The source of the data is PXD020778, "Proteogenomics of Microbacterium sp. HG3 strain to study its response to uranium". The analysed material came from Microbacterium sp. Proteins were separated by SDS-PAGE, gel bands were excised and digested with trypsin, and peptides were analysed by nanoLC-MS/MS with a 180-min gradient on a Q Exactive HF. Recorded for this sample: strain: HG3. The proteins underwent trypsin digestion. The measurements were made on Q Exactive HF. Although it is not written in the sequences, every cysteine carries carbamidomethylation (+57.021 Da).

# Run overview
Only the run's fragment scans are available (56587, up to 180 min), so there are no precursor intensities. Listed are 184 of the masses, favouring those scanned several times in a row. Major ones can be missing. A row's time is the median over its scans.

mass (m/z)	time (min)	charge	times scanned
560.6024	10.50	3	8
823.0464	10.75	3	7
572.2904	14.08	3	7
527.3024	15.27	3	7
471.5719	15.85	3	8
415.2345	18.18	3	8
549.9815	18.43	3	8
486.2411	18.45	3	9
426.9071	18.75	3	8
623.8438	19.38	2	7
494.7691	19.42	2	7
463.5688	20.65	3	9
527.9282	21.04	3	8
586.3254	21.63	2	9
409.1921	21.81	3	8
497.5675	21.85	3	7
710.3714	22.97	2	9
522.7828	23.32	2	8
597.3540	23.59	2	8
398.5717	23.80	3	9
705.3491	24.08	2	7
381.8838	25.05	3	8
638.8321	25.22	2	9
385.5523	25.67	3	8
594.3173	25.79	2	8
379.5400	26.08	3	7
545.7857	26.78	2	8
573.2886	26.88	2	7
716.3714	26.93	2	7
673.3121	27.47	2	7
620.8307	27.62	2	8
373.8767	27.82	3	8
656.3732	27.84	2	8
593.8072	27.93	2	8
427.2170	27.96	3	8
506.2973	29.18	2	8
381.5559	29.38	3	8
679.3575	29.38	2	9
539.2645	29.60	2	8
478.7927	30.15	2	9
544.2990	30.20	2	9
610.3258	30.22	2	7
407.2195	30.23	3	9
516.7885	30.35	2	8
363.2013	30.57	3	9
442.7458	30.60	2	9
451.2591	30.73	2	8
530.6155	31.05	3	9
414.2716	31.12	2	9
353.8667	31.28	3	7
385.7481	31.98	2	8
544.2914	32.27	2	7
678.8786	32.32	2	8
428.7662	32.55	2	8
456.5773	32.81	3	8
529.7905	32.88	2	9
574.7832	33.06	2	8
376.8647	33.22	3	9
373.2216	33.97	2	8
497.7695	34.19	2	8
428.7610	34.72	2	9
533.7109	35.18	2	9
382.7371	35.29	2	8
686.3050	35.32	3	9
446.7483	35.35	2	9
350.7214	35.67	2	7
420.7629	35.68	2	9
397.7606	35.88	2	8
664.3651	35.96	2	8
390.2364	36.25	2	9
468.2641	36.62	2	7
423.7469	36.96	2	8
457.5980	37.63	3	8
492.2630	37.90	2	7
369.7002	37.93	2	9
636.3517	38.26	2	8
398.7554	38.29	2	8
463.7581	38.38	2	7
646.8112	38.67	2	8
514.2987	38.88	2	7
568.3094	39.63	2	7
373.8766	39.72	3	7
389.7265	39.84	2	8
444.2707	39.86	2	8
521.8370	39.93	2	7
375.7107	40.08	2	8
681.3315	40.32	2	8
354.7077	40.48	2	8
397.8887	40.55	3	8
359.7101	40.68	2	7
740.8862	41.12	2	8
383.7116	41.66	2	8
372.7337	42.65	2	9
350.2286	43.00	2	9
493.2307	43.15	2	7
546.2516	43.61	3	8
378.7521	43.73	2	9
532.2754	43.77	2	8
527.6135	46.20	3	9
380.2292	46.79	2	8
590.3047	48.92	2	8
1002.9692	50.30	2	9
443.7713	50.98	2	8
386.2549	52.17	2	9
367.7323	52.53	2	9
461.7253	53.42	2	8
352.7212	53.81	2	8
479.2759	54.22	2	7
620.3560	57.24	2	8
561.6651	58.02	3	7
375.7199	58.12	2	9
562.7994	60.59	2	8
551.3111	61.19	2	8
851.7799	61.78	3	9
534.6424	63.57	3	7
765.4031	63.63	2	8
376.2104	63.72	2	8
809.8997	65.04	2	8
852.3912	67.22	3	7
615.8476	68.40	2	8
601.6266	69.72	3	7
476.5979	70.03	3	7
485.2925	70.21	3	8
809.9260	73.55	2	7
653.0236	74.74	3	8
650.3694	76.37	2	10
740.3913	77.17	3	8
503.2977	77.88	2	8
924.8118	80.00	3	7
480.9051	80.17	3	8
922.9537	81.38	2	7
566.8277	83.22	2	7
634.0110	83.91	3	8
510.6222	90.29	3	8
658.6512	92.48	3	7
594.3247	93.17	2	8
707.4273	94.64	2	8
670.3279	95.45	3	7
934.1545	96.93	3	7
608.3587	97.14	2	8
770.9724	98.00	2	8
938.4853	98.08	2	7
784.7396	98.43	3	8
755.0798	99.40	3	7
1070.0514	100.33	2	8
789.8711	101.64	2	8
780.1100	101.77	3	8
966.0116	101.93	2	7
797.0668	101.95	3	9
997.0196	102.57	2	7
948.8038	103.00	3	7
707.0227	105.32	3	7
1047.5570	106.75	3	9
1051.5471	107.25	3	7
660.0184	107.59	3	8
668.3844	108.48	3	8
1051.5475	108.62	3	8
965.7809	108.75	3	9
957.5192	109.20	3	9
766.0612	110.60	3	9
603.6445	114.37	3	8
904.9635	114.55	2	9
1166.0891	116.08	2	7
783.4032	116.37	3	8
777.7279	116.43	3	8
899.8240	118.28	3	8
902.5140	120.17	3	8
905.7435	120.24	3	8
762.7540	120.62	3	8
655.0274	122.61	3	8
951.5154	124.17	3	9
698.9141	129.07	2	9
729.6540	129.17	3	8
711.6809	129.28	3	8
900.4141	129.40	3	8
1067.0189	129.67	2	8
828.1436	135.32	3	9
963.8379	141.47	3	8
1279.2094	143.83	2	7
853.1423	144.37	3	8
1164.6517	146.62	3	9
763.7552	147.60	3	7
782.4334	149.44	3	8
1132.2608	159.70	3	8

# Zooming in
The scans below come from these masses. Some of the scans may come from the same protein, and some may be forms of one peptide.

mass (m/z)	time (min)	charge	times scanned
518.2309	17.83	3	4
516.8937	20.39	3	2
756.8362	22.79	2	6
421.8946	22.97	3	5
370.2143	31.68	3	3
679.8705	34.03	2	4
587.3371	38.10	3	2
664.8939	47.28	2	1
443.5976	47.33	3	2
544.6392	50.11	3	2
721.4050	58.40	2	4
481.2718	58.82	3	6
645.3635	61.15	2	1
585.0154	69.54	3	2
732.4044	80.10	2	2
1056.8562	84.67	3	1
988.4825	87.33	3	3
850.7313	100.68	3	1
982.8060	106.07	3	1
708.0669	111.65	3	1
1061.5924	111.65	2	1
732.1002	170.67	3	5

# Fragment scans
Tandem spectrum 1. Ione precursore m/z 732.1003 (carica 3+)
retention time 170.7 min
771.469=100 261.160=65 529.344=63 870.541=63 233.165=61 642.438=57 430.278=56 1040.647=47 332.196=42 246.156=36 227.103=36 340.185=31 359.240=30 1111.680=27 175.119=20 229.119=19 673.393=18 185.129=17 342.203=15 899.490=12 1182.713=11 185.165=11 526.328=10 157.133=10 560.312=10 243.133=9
Possible sequences:
1. LFALEVPEIAAGLVEIVALAR (prob. 99%)
Identified fragments: y1 = 175.119 | y2 = 246.156 | y3 = 359.240 | y4 = 430.278 | y5 = 529.344 | y7 = 771.469 | y8 = 870.541 | y10 = 1040.647 | y11 = 1111.680 | y12 = 1182.713 | b2 = 261.160 | b3 = 332.196 | b6 = 673.393 | b8 = 899.490 | a2 = 233.165 | internal AL-CO = 157.133 | internal AL = 185.129 | internal PE = 227.103 | internal EV = 229.119 | internal LE = 243.133 | internal PEI = 340.185 | internal LEV = 342.203

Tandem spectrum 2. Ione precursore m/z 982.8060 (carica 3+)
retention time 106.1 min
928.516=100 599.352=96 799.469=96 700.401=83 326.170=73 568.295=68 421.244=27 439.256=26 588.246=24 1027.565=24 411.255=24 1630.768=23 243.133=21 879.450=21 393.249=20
Possible sequences:
1. [-17.0265]-QLTLEESLEFARDDECVEVTPEVVR (prob. 90%)
Identified fragments: y5 = 599.352 | y6 = 700.401 | y7 = 799.469 | y8 = 928.516 | b3 = 326.170 | b4 = 439.256 | b5 = 568.295 | b14 = 1630.768 | b4-H2O = 421.244 | b8-H2O = 879.450 | internal LE = 243.133

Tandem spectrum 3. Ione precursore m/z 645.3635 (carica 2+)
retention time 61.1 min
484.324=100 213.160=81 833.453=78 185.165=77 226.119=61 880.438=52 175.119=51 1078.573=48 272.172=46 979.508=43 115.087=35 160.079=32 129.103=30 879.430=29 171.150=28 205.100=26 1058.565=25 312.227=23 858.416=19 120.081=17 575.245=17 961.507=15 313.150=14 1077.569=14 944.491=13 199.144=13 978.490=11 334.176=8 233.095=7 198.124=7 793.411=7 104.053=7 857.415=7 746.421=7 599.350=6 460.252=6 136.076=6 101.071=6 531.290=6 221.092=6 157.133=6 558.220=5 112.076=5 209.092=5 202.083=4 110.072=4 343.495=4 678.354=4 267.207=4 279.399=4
Possible sequences:
1. LVVVSNFAGVER (prob. 99%)
Identified fragments: y1 = 175.119 | y4 = 460.252 | y5 = 531.290 | y6 = 678.354 | y8 = 879.430 | y9 = 978.490 | y10 = 1077.569 | b2 = 213.160 | b3 = 312.227 | a2 = 185.165 | imm F = 120.081
Apparently also in the isolation window: MTPQSFDPVLR (2+), giving b2 = 233.095 | y4 = 484.324 | y5 = 599.350 | y6 = 746.421 | y7 = 833.453 | y8 = 961.507 | y9 = 1058.565

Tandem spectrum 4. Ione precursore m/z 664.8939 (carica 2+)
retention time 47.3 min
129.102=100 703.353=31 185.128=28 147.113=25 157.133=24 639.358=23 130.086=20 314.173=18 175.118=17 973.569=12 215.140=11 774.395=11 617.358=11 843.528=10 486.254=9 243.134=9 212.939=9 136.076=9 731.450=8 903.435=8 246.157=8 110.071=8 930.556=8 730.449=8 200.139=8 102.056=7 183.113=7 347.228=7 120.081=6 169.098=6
Possible sequences:
1. LDKELIGNVSLK (prob. 90%)
Identified fragments: y1 = 147.113 | y3 = 347.228 | y6 = 617.358 | y7 = 730.449 | y8 = 843.528 | b4 = 486.254 | y1-H2O = 129.102 | y1-NH3 = 130.086 | imm E = 102.056

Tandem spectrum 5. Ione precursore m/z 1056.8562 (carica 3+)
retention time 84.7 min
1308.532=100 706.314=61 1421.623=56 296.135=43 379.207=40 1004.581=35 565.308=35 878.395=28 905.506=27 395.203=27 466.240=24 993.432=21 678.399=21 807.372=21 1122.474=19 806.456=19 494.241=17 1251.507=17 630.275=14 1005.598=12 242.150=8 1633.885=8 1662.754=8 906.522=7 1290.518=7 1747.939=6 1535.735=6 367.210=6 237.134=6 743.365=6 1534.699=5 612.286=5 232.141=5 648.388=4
Possible sequences:
1. TGHVAVLQVVKDEEGAIIGEEDATPDDFGR selected as M+1 (prob. 99%)
Identified fragments: y2 = 232.141 | y3 = 379.207 | y4 = 494.241 | y6 = 706.314 | y7 = 807.372 | y8 = 878.395 | y9 = 993.432 | y10 = 1122.474 | y11 = 1251.507 | y12 = 1308.532 | y13 = 1421.623 | y14 = 1534.699 | y16 = 1662.754 | b3 = 296.135 | b4 = 395.203 | b5 = 466.240 | b6 = 565.308 | b7 = 678.399 | b8 = 806.456 | b9 = 905.506 | b10 = 1004.581 | b16 = 1633.885 | y12-H2O = 1290.518 | a4 = 367.210 | internal HV = 237.134 | internal LQ = 242.150

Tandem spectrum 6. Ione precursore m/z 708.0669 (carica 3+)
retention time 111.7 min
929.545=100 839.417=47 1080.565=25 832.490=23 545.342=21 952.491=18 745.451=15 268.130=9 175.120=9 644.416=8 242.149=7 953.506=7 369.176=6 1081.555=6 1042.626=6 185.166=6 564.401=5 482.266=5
Possible sequences:
1. IPGVDLDELQLPSTVLTGVR (prob. 99%)
Identified fragments: y1 = 175.120 | y5 = 545.342 | y6 = 644.416 | y7 = 745.451 | y8 = 832.490 | y9 = 929.545 | y10 = 1042.626 | b5 = 482.266 | b8 = 839.417 | b9 = 952.491 | b10 = 1080.565 | internal LQ = 242.149 | internal PGVD = 369.176

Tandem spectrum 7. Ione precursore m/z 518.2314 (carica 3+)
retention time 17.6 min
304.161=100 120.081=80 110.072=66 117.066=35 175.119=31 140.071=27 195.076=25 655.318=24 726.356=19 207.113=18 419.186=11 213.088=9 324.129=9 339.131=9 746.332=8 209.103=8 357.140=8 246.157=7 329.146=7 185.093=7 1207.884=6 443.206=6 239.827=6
Possible sequences:
1. [-17.0265]-QTGSFGEHAHVDER (prob. 99%)
Identified fragments: y1 = 175.119 | y2 = 304.161 | y3 = 419.186 | y5 = 655.318 | y6 = 726.356 | b2 = 213.088 | b4 = 357.140 | b2-H2O = 195.076 | b4-H2O = 339.131 | a2 = 185.093 | a4 = 329.146 | internal HA = 209.103 | internal GEH = 324.129 | imm H = 110.072 | imm F = 120.081

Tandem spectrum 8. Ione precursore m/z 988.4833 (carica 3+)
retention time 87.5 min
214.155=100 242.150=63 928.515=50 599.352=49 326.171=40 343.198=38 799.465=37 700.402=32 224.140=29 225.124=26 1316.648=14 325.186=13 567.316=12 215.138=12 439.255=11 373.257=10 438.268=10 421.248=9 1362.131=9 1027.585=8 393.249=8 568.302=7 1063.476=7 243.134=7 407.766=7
Compared with scan 2, this peptide measures about 17.03 Da heavier. Shared peaks include scan 2's y5, y6, y7 and y8. Shifted by that mass: scan 2's b3 to 343.198.
Possible sequences:
1. QLTLEESLEFARDDECVEVTPEVVR (prob. 90%)
Identified fragments: y3 = 373.257 | y5 = 599.352 | y6 = 700.402 | y7 = 799.465 | y8 = 928.515 | y9 = 1027.585 | y11 = 1316.648 | b2 = 242.150 | b3 = 343.198 | b2-H2O = 224.140 | b2-NH3 = 225.124 | b3-H2O = 325.186 | b3-NH3 = 326.171 | b4-H2O = 438.268 | b4-NH3 = 439.255 | b5-H2O = 567.316 | b5-NH3 = 568.302 | a2 = 214.155 | internal LT = 215.138 | internal LE = 243.134

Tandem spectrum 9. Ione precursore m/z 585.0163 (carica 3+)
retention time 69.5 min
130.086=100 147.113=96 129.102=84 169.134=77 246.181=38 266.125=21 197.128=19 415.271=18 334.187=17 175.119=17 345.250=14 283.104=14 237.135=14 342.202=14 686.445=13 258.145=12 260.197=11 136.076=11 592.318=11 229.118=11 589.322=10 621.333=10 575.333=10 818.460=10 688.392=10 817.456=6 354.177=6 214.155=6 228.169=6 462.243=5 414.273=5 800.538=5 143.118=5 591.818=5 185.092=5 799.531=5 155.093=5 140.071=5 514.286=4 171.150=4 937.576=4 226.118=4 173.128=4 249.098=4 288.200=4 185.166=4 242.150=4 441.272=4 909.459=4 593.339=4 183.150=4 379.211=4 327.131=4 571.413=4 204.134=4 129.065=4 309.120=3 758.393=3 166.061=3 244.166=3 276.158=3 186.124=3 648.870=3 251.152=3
Possible sequences:
1. PVHQIIEHIDLLVVK (prob. 99%)
Identified fragments: y1 = 147.113 | y2 = 246.181 | y3 = 345.250 | y3^2 = 173.128 | y5 = 571.413 | y6 = 686.445 | y7 = 799.531 | b2 = 197.128 | b3 = 334.187 | b4 = 462.243 | b5 = 575.333 | b7 = 817.456 | b10^2 = 591.818 | y1-H2O = 129.102 | y1-NH3 = 130.086 | y2-H2O = 228.169 | a2 = 169.134 | internal QI-CO = 214.155 | internal ID = 229.118 | internal VH = 237.135 | internal QI = 242.150 | internal HI = 251.152 | internal HQ = 266.125 | internal IDL = 342.202 | internal HQI = 379.211 | internal DLLV = 441.272

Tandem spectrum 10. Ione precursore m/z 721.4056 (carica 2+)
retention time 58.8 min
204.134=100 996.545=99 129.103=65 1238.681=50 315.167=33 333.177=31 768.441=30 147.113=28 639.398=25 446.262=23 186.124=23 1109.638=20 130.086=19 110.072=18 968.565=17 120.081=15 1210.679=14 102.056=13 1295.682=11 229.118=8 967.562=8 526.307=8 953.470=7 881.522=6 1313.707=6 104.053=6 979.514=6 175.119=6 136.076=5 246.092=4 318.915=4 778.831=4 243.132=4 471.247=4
Possible sequences:
1. RANALLELDIEGK (prob. 99%)
Identified fragments: y1 = 147.113 | y2 = 204.134 | y3 = 333.177 | y4 = 446.262 | b5 = 526.307 | b6 = 639.398 | b7 = 768.441 | b8 = 881.522 | b9 = 996.545 | b10 = 1109.638 | b11 = 1238.681 | b12 = 1295.682 | y1-H2O = 129.103 | y1-NH3 = 130.086 | y2-H2O = 186.124 | y3-H2O = 315.167 | b9-NH3 = 979.514 | a11 = 1210.679 | internal LD = 229.118 | internal LE = 243.132 | internal LELD = 471.247 | imm E = 102.056

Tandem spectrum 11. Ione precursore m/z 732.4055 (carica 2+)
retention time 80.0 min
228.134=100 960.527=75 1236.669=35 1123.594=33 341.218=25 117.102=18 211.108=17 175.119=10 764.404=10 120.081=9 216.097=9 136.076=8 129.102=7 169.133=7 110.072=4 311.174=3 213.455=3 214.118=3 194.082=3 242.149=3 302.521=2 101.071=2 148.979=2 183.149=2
Possible sequences:
1. VQIYPVNFALSGR (prob. 90%)
Identified fragments: y1 = 175.119 | y7 = 764.404 | y9 = 960.527 | y10 = 1123.594 | y11 = 1236.669 | b2 = 228.134 | b3 = 341.218 | b2-NH3 = 211.108 | internal VN = 214.118 | internal QI = 242.149 | internal PVN = 311.174 | imm Q = 101.071 | imm F = 120.081 | imm Y = 136.076

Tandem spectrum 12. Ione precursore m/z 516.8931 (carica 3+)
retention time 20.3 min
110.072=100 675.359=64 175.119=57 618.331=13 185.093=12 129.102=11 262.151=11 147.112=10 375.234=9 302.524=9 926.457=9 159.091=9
Possible sequences:
1. M[+15.9949]ENMTNHGTGWVR (prob. 50%)
2. MENM[+15.9949]TNHGTGWVR (prob. 40%)
Identified fragments under the best match: y1 = 175.119 | y5 = 618.331 | y6 = 675.359 | y8 = 926.457 | imm H = 110.072 | imm W = 159.091

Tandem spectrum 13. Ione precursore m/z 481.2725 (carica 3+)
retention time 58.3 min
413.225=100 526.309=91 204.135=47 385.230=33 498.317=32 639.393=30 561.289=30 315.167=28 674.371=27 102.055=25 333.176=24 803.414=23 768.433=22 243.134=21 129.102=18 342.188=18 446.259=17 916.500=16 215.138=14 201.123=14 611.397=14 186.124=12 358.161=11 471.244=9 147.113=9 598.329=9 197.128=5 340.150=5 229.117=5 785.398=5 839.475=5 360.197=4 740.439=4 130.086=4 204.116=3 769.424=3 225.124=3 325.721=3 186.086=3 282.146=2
The same neutral mass as scan 10, in a different charge state and at about the same time. Shared peaks include scan 10's b5, b6, b7, y1, y2, y3 and y4.
Possible sequences:
1. RANALLELDIEGK (prob. 99%)
Identified fragments: y1 = 147.113 | y2 = 204.135 | y3 = 333.176 | y4 = 446.259 | y5 = 561.289 | y6 = 674.371 | y7 = 803.414 | y8 = 916.500 | b3 = 342.188 | b4 = 413.225 | b5 = 526.309 | b6 = 639.393 | b7 = 768.433 | y1-H2O = 129.102 | y1-NH3 = 130.086 | y2-H2O = 186.124 | y3-H2O = 315.167 | y7-H2O = 785.398 | a4 = 385.230 | a5 = 498.317 | a6 = 611.397 | a7 = 740.439 | internal AN = 186.086 | internal LD-CO = 201.123 | internal LE-CO = 215.138 | internal LE-H2O = 225.124 | internal LD = 229.117 | internal LE = 243.134 | internal ELD-H2O = 340.150 | internal ELD = 358.161 | internal LELD = 471.244 | imm E = 102.055

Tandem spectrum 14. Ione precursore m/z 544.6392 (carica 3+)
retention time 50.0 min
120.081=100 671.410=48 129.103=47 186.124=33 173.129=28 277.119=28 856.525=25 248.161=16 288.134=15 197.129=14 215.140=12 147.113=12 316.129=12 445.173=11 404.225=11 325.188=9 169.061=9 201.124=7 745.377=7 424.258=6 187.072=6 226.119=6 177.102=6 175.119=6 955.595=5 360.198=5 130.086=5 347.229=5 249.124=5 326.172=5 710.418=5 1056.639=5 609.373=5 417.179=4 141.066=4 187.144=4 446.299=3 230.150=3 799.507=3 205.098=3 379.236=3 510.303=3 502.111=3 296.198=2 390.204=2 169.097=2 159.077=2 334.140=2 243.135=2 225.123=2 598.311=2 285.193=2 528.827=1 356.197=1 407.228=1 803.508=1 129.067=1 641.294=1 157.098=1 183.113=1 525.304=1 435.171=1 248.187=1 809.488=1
Possible sequences:
1. EGFELTVGKPQVVTK (prob. 99%)
Identified fragments: y1 = 147.113 | y2 = 248.161 | y3 = 347.229 | y4 = 446.299 | y6 = 671.410 | y7 = 799.507 | y8 = 856.525 | y9 = 955.595 | y10 = 1056.639 | y10^2 = 528.827 | b2 = 187.072 | b3 = 334.140 | y1-H2O = 129.103 | y1-NH3 = 130.086 | y2-H2O = 230.150 | y4-NH3^2 = 215.140 | b2-H2O = 169.061 | b3-H2O = 316.129 | b4-H2O = 445.173 | a2 = 159.077 | internal VG = 157.098 | internal TV-CO = 173.129 | internal GF-CO = 177.102 | internal TV-H2O = 183.113 | internal GK = 186.124 | internal TV = 201.124 | internal GF = 205.098 | internal EL-H2O = 225.123 | internal PQ = 226.119 | internal EL = 243.135 | internal FE-CO = 249.124 | internal FE = 277.119 | internal VGK = 285.193 | internal PQV = 325.188 | internal FEL = 390.204 | internal PQVV = 424.258 | internal PQVVT = 525.304 | imm F = 120.081

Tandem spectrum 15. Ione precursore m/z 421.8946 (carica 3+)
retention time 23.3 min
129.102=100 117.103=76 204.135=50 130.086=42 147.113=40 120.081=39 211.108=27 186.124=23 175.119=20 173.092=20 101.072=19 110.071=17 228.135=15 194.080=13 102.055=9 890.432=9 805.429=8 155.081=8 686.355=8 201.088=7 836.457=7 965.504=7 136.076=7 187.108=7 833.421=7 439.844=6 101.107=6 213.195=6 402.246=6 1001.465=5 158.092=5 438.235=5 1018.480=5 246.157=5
Possible sequences:
1. VQAELRESFGK (prob. 99%)
Identified fragments: y1 = 147.113 | y2 = 204.135 | y4 = 438.235 | y7 = 836.457 | y8 = 965.504 | b2 = 228.135 | y1-H2O = 129.102 | y1-NH3 = 130.086 | y2-H2O = 186.124 | y2-NH3 = 187.108 | b2-NH3 = 211.108 | imm Q = 101.072 | imm K = 101.107 | imm E = 102.055 | imm F = 120.081

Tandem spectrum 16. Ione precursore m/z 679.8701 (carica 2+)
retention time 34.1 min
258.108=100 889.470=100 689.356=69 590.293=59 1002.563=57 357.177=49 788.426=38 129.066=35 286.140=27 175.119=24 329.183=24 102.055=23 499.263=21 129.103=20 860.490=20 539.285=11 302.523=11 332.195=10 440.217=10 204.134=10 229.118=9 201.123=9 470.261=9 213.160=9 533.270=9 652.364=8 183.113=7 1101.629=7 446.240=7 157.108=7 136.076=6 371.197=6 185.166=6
Possible sequences:
1. AGEVVSGTEIAAVR (prob. 90%)
Identified fragments: y1 = 175.119 | y10 = 1002.563 | y11 = 1101.629 | b2 = 129.066 | b3 = 258.108 | b4 = 357.177 | y1-H2O = 157.108 | a4 = 329.183 | internal GEV = 286.140 | imm E = 102.055

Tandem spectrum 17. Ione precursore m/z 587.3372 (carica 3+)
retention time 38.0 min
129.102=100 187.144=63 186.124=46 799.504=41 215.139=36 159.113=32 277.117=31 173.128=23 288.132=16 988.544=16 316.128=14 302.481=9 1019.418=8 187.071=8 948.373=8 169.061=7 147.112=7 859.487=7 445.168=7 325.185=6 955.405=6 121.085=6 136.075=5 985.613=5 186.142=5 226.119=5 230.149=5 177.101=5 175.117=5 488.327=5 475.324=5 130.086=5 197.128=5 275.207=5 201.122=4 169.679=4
Against scan 14, the neutral mass is about 128.09 Da heavier. Shared peaks include scan 14's b2 and y1. Moved by the same mass: that scan's y3 to 475.324 (y4 here), y6 to 799.504 (y7 here).
Possible sequences:
1. EGFELTVGKPQVVTKK (prob. 90%)
Identified fragments: y1 = 147.112 | y2 = 275.207 | y4 = 475.324 | y7 = 799.504 | b2 = 187.071 | y1-H2O = 129.102 | y1-NH3 = 130.086 | b2-H2O = 169.061 | b3-H2O = 316.128 | b4-H2O = 445.168

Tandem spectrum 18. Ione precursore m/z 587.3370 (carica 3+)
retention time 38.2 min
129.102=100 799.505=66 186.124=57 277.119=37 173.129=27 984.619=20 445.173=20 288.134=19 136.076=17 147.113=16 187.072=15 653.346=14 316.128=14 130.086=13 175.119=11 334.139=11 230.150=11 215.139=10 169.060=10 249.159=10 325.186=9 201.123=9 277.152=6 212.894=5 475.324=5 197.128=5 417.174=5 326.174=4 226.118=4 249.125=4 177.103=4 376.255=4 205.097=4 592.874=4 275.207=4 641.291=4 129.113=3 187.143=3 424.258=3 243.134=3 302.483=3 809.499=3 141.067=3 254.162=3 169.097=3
The same precursor as scan 17 and at about the same time. Shared peaks include that scan's b2, y1, y2, y4 and y7.
Possible sequences:
1. EGFELTVGKPQVVTKK (prob. 99%)
Identified fragments: y1 = 147.113 | y2 = 275.207 | y3 = 376.255 | y4 = 475.324 | y7 = 799.505 | y9 = 984.619 | y11^2 = 592.874 | b2 = 187.072 | b3 = 334.139 | y1-H2O = 129.102 | y1-NH3 = 130.086 | b2-H2O = 169.060 | b3-H2O = 316.128 | b4-H2O = 445.173 | internal PQV = 325.186 | internal PQVV = 424.258

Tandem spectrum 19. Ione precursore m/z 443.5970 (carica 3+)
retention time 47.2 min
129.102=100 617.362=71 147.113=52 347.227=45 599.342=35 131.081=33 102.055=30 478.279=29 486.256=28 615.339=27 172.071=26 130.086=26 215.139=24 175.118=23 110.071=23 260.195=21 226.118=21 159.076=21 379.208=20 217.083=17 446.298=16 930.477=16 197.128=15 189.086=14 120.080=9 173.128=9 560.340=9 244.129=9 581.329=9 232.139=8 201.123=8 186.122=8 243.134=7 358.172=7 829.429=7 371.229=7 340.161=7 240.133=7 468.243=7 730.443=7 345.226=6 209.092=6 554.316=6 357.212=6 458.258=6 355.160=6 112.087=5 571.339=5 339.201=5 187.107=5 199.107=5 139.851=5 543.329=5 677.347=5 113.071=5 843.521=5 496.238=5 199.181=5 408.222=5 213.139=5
The same neutral mass as scan 4, in a different charge state and at about the same time. Recurring here: scan 4's b4, y1, y3, y6, y7 and y8.
Possible sequences:
1. LDKELIGNVSLK (prob. 99%)
Identified fragments: y1 = 147.113 | y2 = 260.195 | y3 = 347.227 | y4 = 446.298 | y5 = 560.340 | y6 = 617.362 | y7 = 730.443 | y8 = 843.521 | b3 = 357.212 | b4 = 486.256 | b5 = 599.342 | y1-H2O = 129.102 | y1-NH3 = 130.086 | y4-NH3^2 = 215.139 | y9-NH3^2 = 478.279 | b3-H2O = 339.201 | b4-H2O = 468.243 | b5-H2O = 581.329 | a2 = 201.123 | a4 = 458.258 | internal GN = 172.071 | internal VS = 187.107 | internal EL = 243.134 | internal DK = 244.129 | internal GNVS = 358.172 | internal KEL = 371.229 | imm E = 102.055
Apparently also in the isolation window: ASEITDVHVFGR (3+), giving b2 = 159.076 | y1 = 175.118 | y2 = 232.139 | y3 = 379.208 | y5 = 615.339 | y7 = 829.429 | y8 = 930.477

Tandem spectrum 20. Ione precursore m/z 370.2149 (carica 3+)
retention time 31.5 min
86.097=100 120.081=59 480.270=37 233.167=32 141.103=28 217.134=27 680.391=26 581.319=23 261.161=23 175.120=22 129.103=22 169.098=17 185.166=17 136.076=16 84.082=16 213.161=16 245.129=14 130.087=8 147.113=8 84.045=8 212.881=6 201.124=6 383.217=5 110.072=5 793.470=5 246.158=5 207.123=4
Possible sequences:
1. APFLVTPHAR (prob. 99%)
Identified fragments: y1 = 175.120 | y2 = 246.158 | y3 = 383.217 | y4 = 480.270 | y5 = 581.319 | y6 = 680.391 | y7 = 793.470 | b2 = 169.098 | a2 = 141.103 | internal LV-CO = 185.166 | internal VT = 201.124 | internal LV = 213.161 | internal PF-CO = 217.134 | internal FL-CO = 233.167 | internal PF = 245.129 | internal FL = 261.161 | imm L/I = 86.097 | imm H = 110.072 | imm F = 120.081

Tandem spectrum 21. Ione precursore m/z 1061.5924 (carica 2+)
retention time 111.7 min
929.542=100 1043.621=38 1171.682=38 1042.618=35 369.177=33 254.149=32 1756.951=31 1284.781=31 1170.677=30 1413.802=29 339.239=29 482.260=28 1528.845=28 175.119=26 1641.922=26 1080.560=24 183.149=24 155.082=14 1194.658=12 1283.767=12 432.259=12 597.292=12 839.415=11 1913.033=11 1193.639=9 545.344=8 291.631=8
Same neutral mass as scan 6, in a different charge state and at about the same time. Recurring here: scan 6's b5, b8, b10, y1, y5, y9 and y10.
Possible sequences:
1. IPGVDLDELQLPSTVLTGVR (prob. 90%)
Identified fragments: y1 = 175.119 | y4 = 432.259 | y5 = 545.344 | y9 = 929.542 | y10 = 1042.618 | y11 = 1170.677 | y12 = 1283.767 | b5 = 482.260 | b8 = 839.415 | b10 = 1080.560 | b11 = 1193.639 | a2 = 183.149 | internal PG = 155.082 | internal PGV = 254.149 | internal PGVD = 369.177 | internal PGVDLD = 597.292 | y10+i = 1043.621 | y11+i = 1171.682

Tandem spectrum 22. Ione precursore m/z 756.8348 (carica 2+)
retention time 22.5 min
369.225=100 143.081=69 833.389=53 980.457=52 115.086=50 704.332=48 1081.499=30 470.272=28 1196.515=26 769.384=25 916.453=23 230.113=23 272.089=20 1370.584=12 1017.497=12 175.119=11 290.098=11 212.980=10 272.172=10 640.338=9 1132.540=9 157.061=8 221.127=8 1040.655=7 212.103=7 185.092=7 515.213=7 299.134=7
Possible sequences:
1. AASSDTFESM[+15.9949]TPPR (prob. 99%)
Identified fragments: y1 = 175.119 | y2 = 272.172 | y3 = 369.225 | y4 = 470.272 | y6 = 704.332 | y7 = 833.389 | y8 = 980.457 | y9 = 1081.499 | y10 = 1196.515 | y12 = 1370.584 | b2 = 143.081 | b3 = 230.113 | y6-CH4SO = 640.338 | y7-CH4SO = 769.384 | y8-CH4SO = 916.453 | y9-CH4SO = 1017.497 | b3-H2O = 212.103 | b4-H2O = 299.134 | b6-H2O = 515.213 | a2 = 115.086 | internal SSD-H2O = 272.089 | internal SSD = 290.098

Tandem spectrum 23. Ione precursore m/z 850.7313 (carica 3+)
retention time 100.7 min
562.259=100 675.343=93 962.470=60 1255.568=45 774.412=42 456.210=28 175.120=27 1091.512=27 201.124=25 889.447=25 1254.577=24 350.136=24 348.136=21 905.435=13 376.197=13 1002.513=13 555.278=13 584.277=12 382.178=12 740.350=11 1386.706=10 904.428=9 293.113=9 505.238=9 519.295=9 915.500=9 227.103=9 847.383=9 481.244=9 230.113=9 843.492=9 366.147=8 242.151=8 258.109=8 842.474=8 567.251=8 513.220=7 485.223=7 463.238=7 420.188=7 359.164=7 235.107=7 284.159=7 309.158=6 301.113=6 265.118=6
Possible sequences:
1. MSFFVQPTEEVYEGMVIGENSR selected as M+1 (prob. 99%)
Identified fragments: y1 = 175.120 | y3 = 376.197 | y4 = 505.238 | y5 = 562.259 | y6 = 675.343 | y7 = 774.412 | y8 = 905.435 | y9 = 962.470 | y10 = 1091.512 | y11 = 1254.577 | b3 = 366.147 | b4 = 513.220 | b6 = 740.350 | y3-NH3 = 359.164 | b3-H2O = 348.136 | a4 = 485.223 | internal SF = 235.107 | internal YE-CO = 265.118 | internal YE = 293.113 | internal GEN = 301.113 | internal YEG = 350.136 | internal SFF = 382.178 | internal QPTE = 456.210 | internal SFFV = 481.244

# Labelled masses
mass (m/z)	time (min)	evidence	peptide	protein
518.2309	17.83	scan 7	[-17.0265]-QTGSFGEHAHVDER	typA
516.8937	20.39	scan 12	M[+15.9949]ENMTNHGTGWVR (site uncertain)	typA
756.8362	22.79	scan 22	AASSDTFESM[+15.9949]TPPR	typA
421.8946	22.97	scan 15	VQAELRESFGK	rplY
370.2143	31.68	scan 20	APFLVTPHAR	nnrD
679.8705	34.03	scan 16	AGEVVSGTEIAAVR	-
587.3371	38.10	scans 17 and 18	EGFELTVGKPQVVTKK	typA
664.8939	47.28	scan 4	LDKELIGNVSLK	typA
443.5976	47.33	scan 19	LDKELIGNVSLK	typA
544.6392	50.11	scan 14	EGFELTVGKPQVVTK	typA
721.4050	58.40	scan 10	RANALLELDIEGK	rplY
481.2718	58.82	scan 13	RANALLELDIEGK	rplY
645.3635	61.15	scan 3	LVVVSNFAGVER	-
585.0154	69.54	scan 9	PVHQIIEHIDLLVVK	rplY
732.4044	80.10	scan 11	VQIYPVNFALSGR	-
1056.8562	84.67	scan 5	TGHVAVLQVVKDEEGAIIGEEDATPDDFGR selected as M+1	nusA
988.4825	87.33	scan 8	QLTLEESLEFARDDECVEVTPEVVR	typA
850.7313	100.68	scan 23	MSFFVQPTEEVYEGMVIGENSR selected as M+1	typA (or a close relative)
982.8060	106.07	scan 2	[-17.0265]-QLTLEESLEFARDDECVEVTPEVVR	typA
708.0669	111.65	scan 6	IPGVDLDELQLPSTVLTGVR	-
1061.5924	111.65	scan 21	IPGVDLDELQLPSTVLTGVR	-
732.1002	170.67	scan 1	LFALEVPEIAAGLVEIVALAR	nusA

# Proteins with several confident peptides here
- Scans 1 and 5: 2 peptides of Transcription termination/antitermination protein NusA (nusA, A0A4Y4B6R1, Microbacterium maritypicum). These scans cover residues 56-85 and 189-209 of its 327 residues.
- Scans 2, 4, 7, 8, 12, 14, 17, 18, 19, 22 and 23: 8 peptides of Translational GTPase TypA (typA, A0ACD4B2Q7, Microbacterium maritypicum). These scans cover residues 32-45, 362-373, 403-418, 453-465, 534-555 and 574-612 of its 637 residues. 1 of the peptides could also come from a close relative.
- Scans 9, 10, 13 and 15: 3 peptides of Large ribosomal subunit protein bL25 (rplY, A0A4Y4B805, Microbacterium maritypicum). These scans cover residues 7-17, 56-68 and 81-95 of its 203 residues.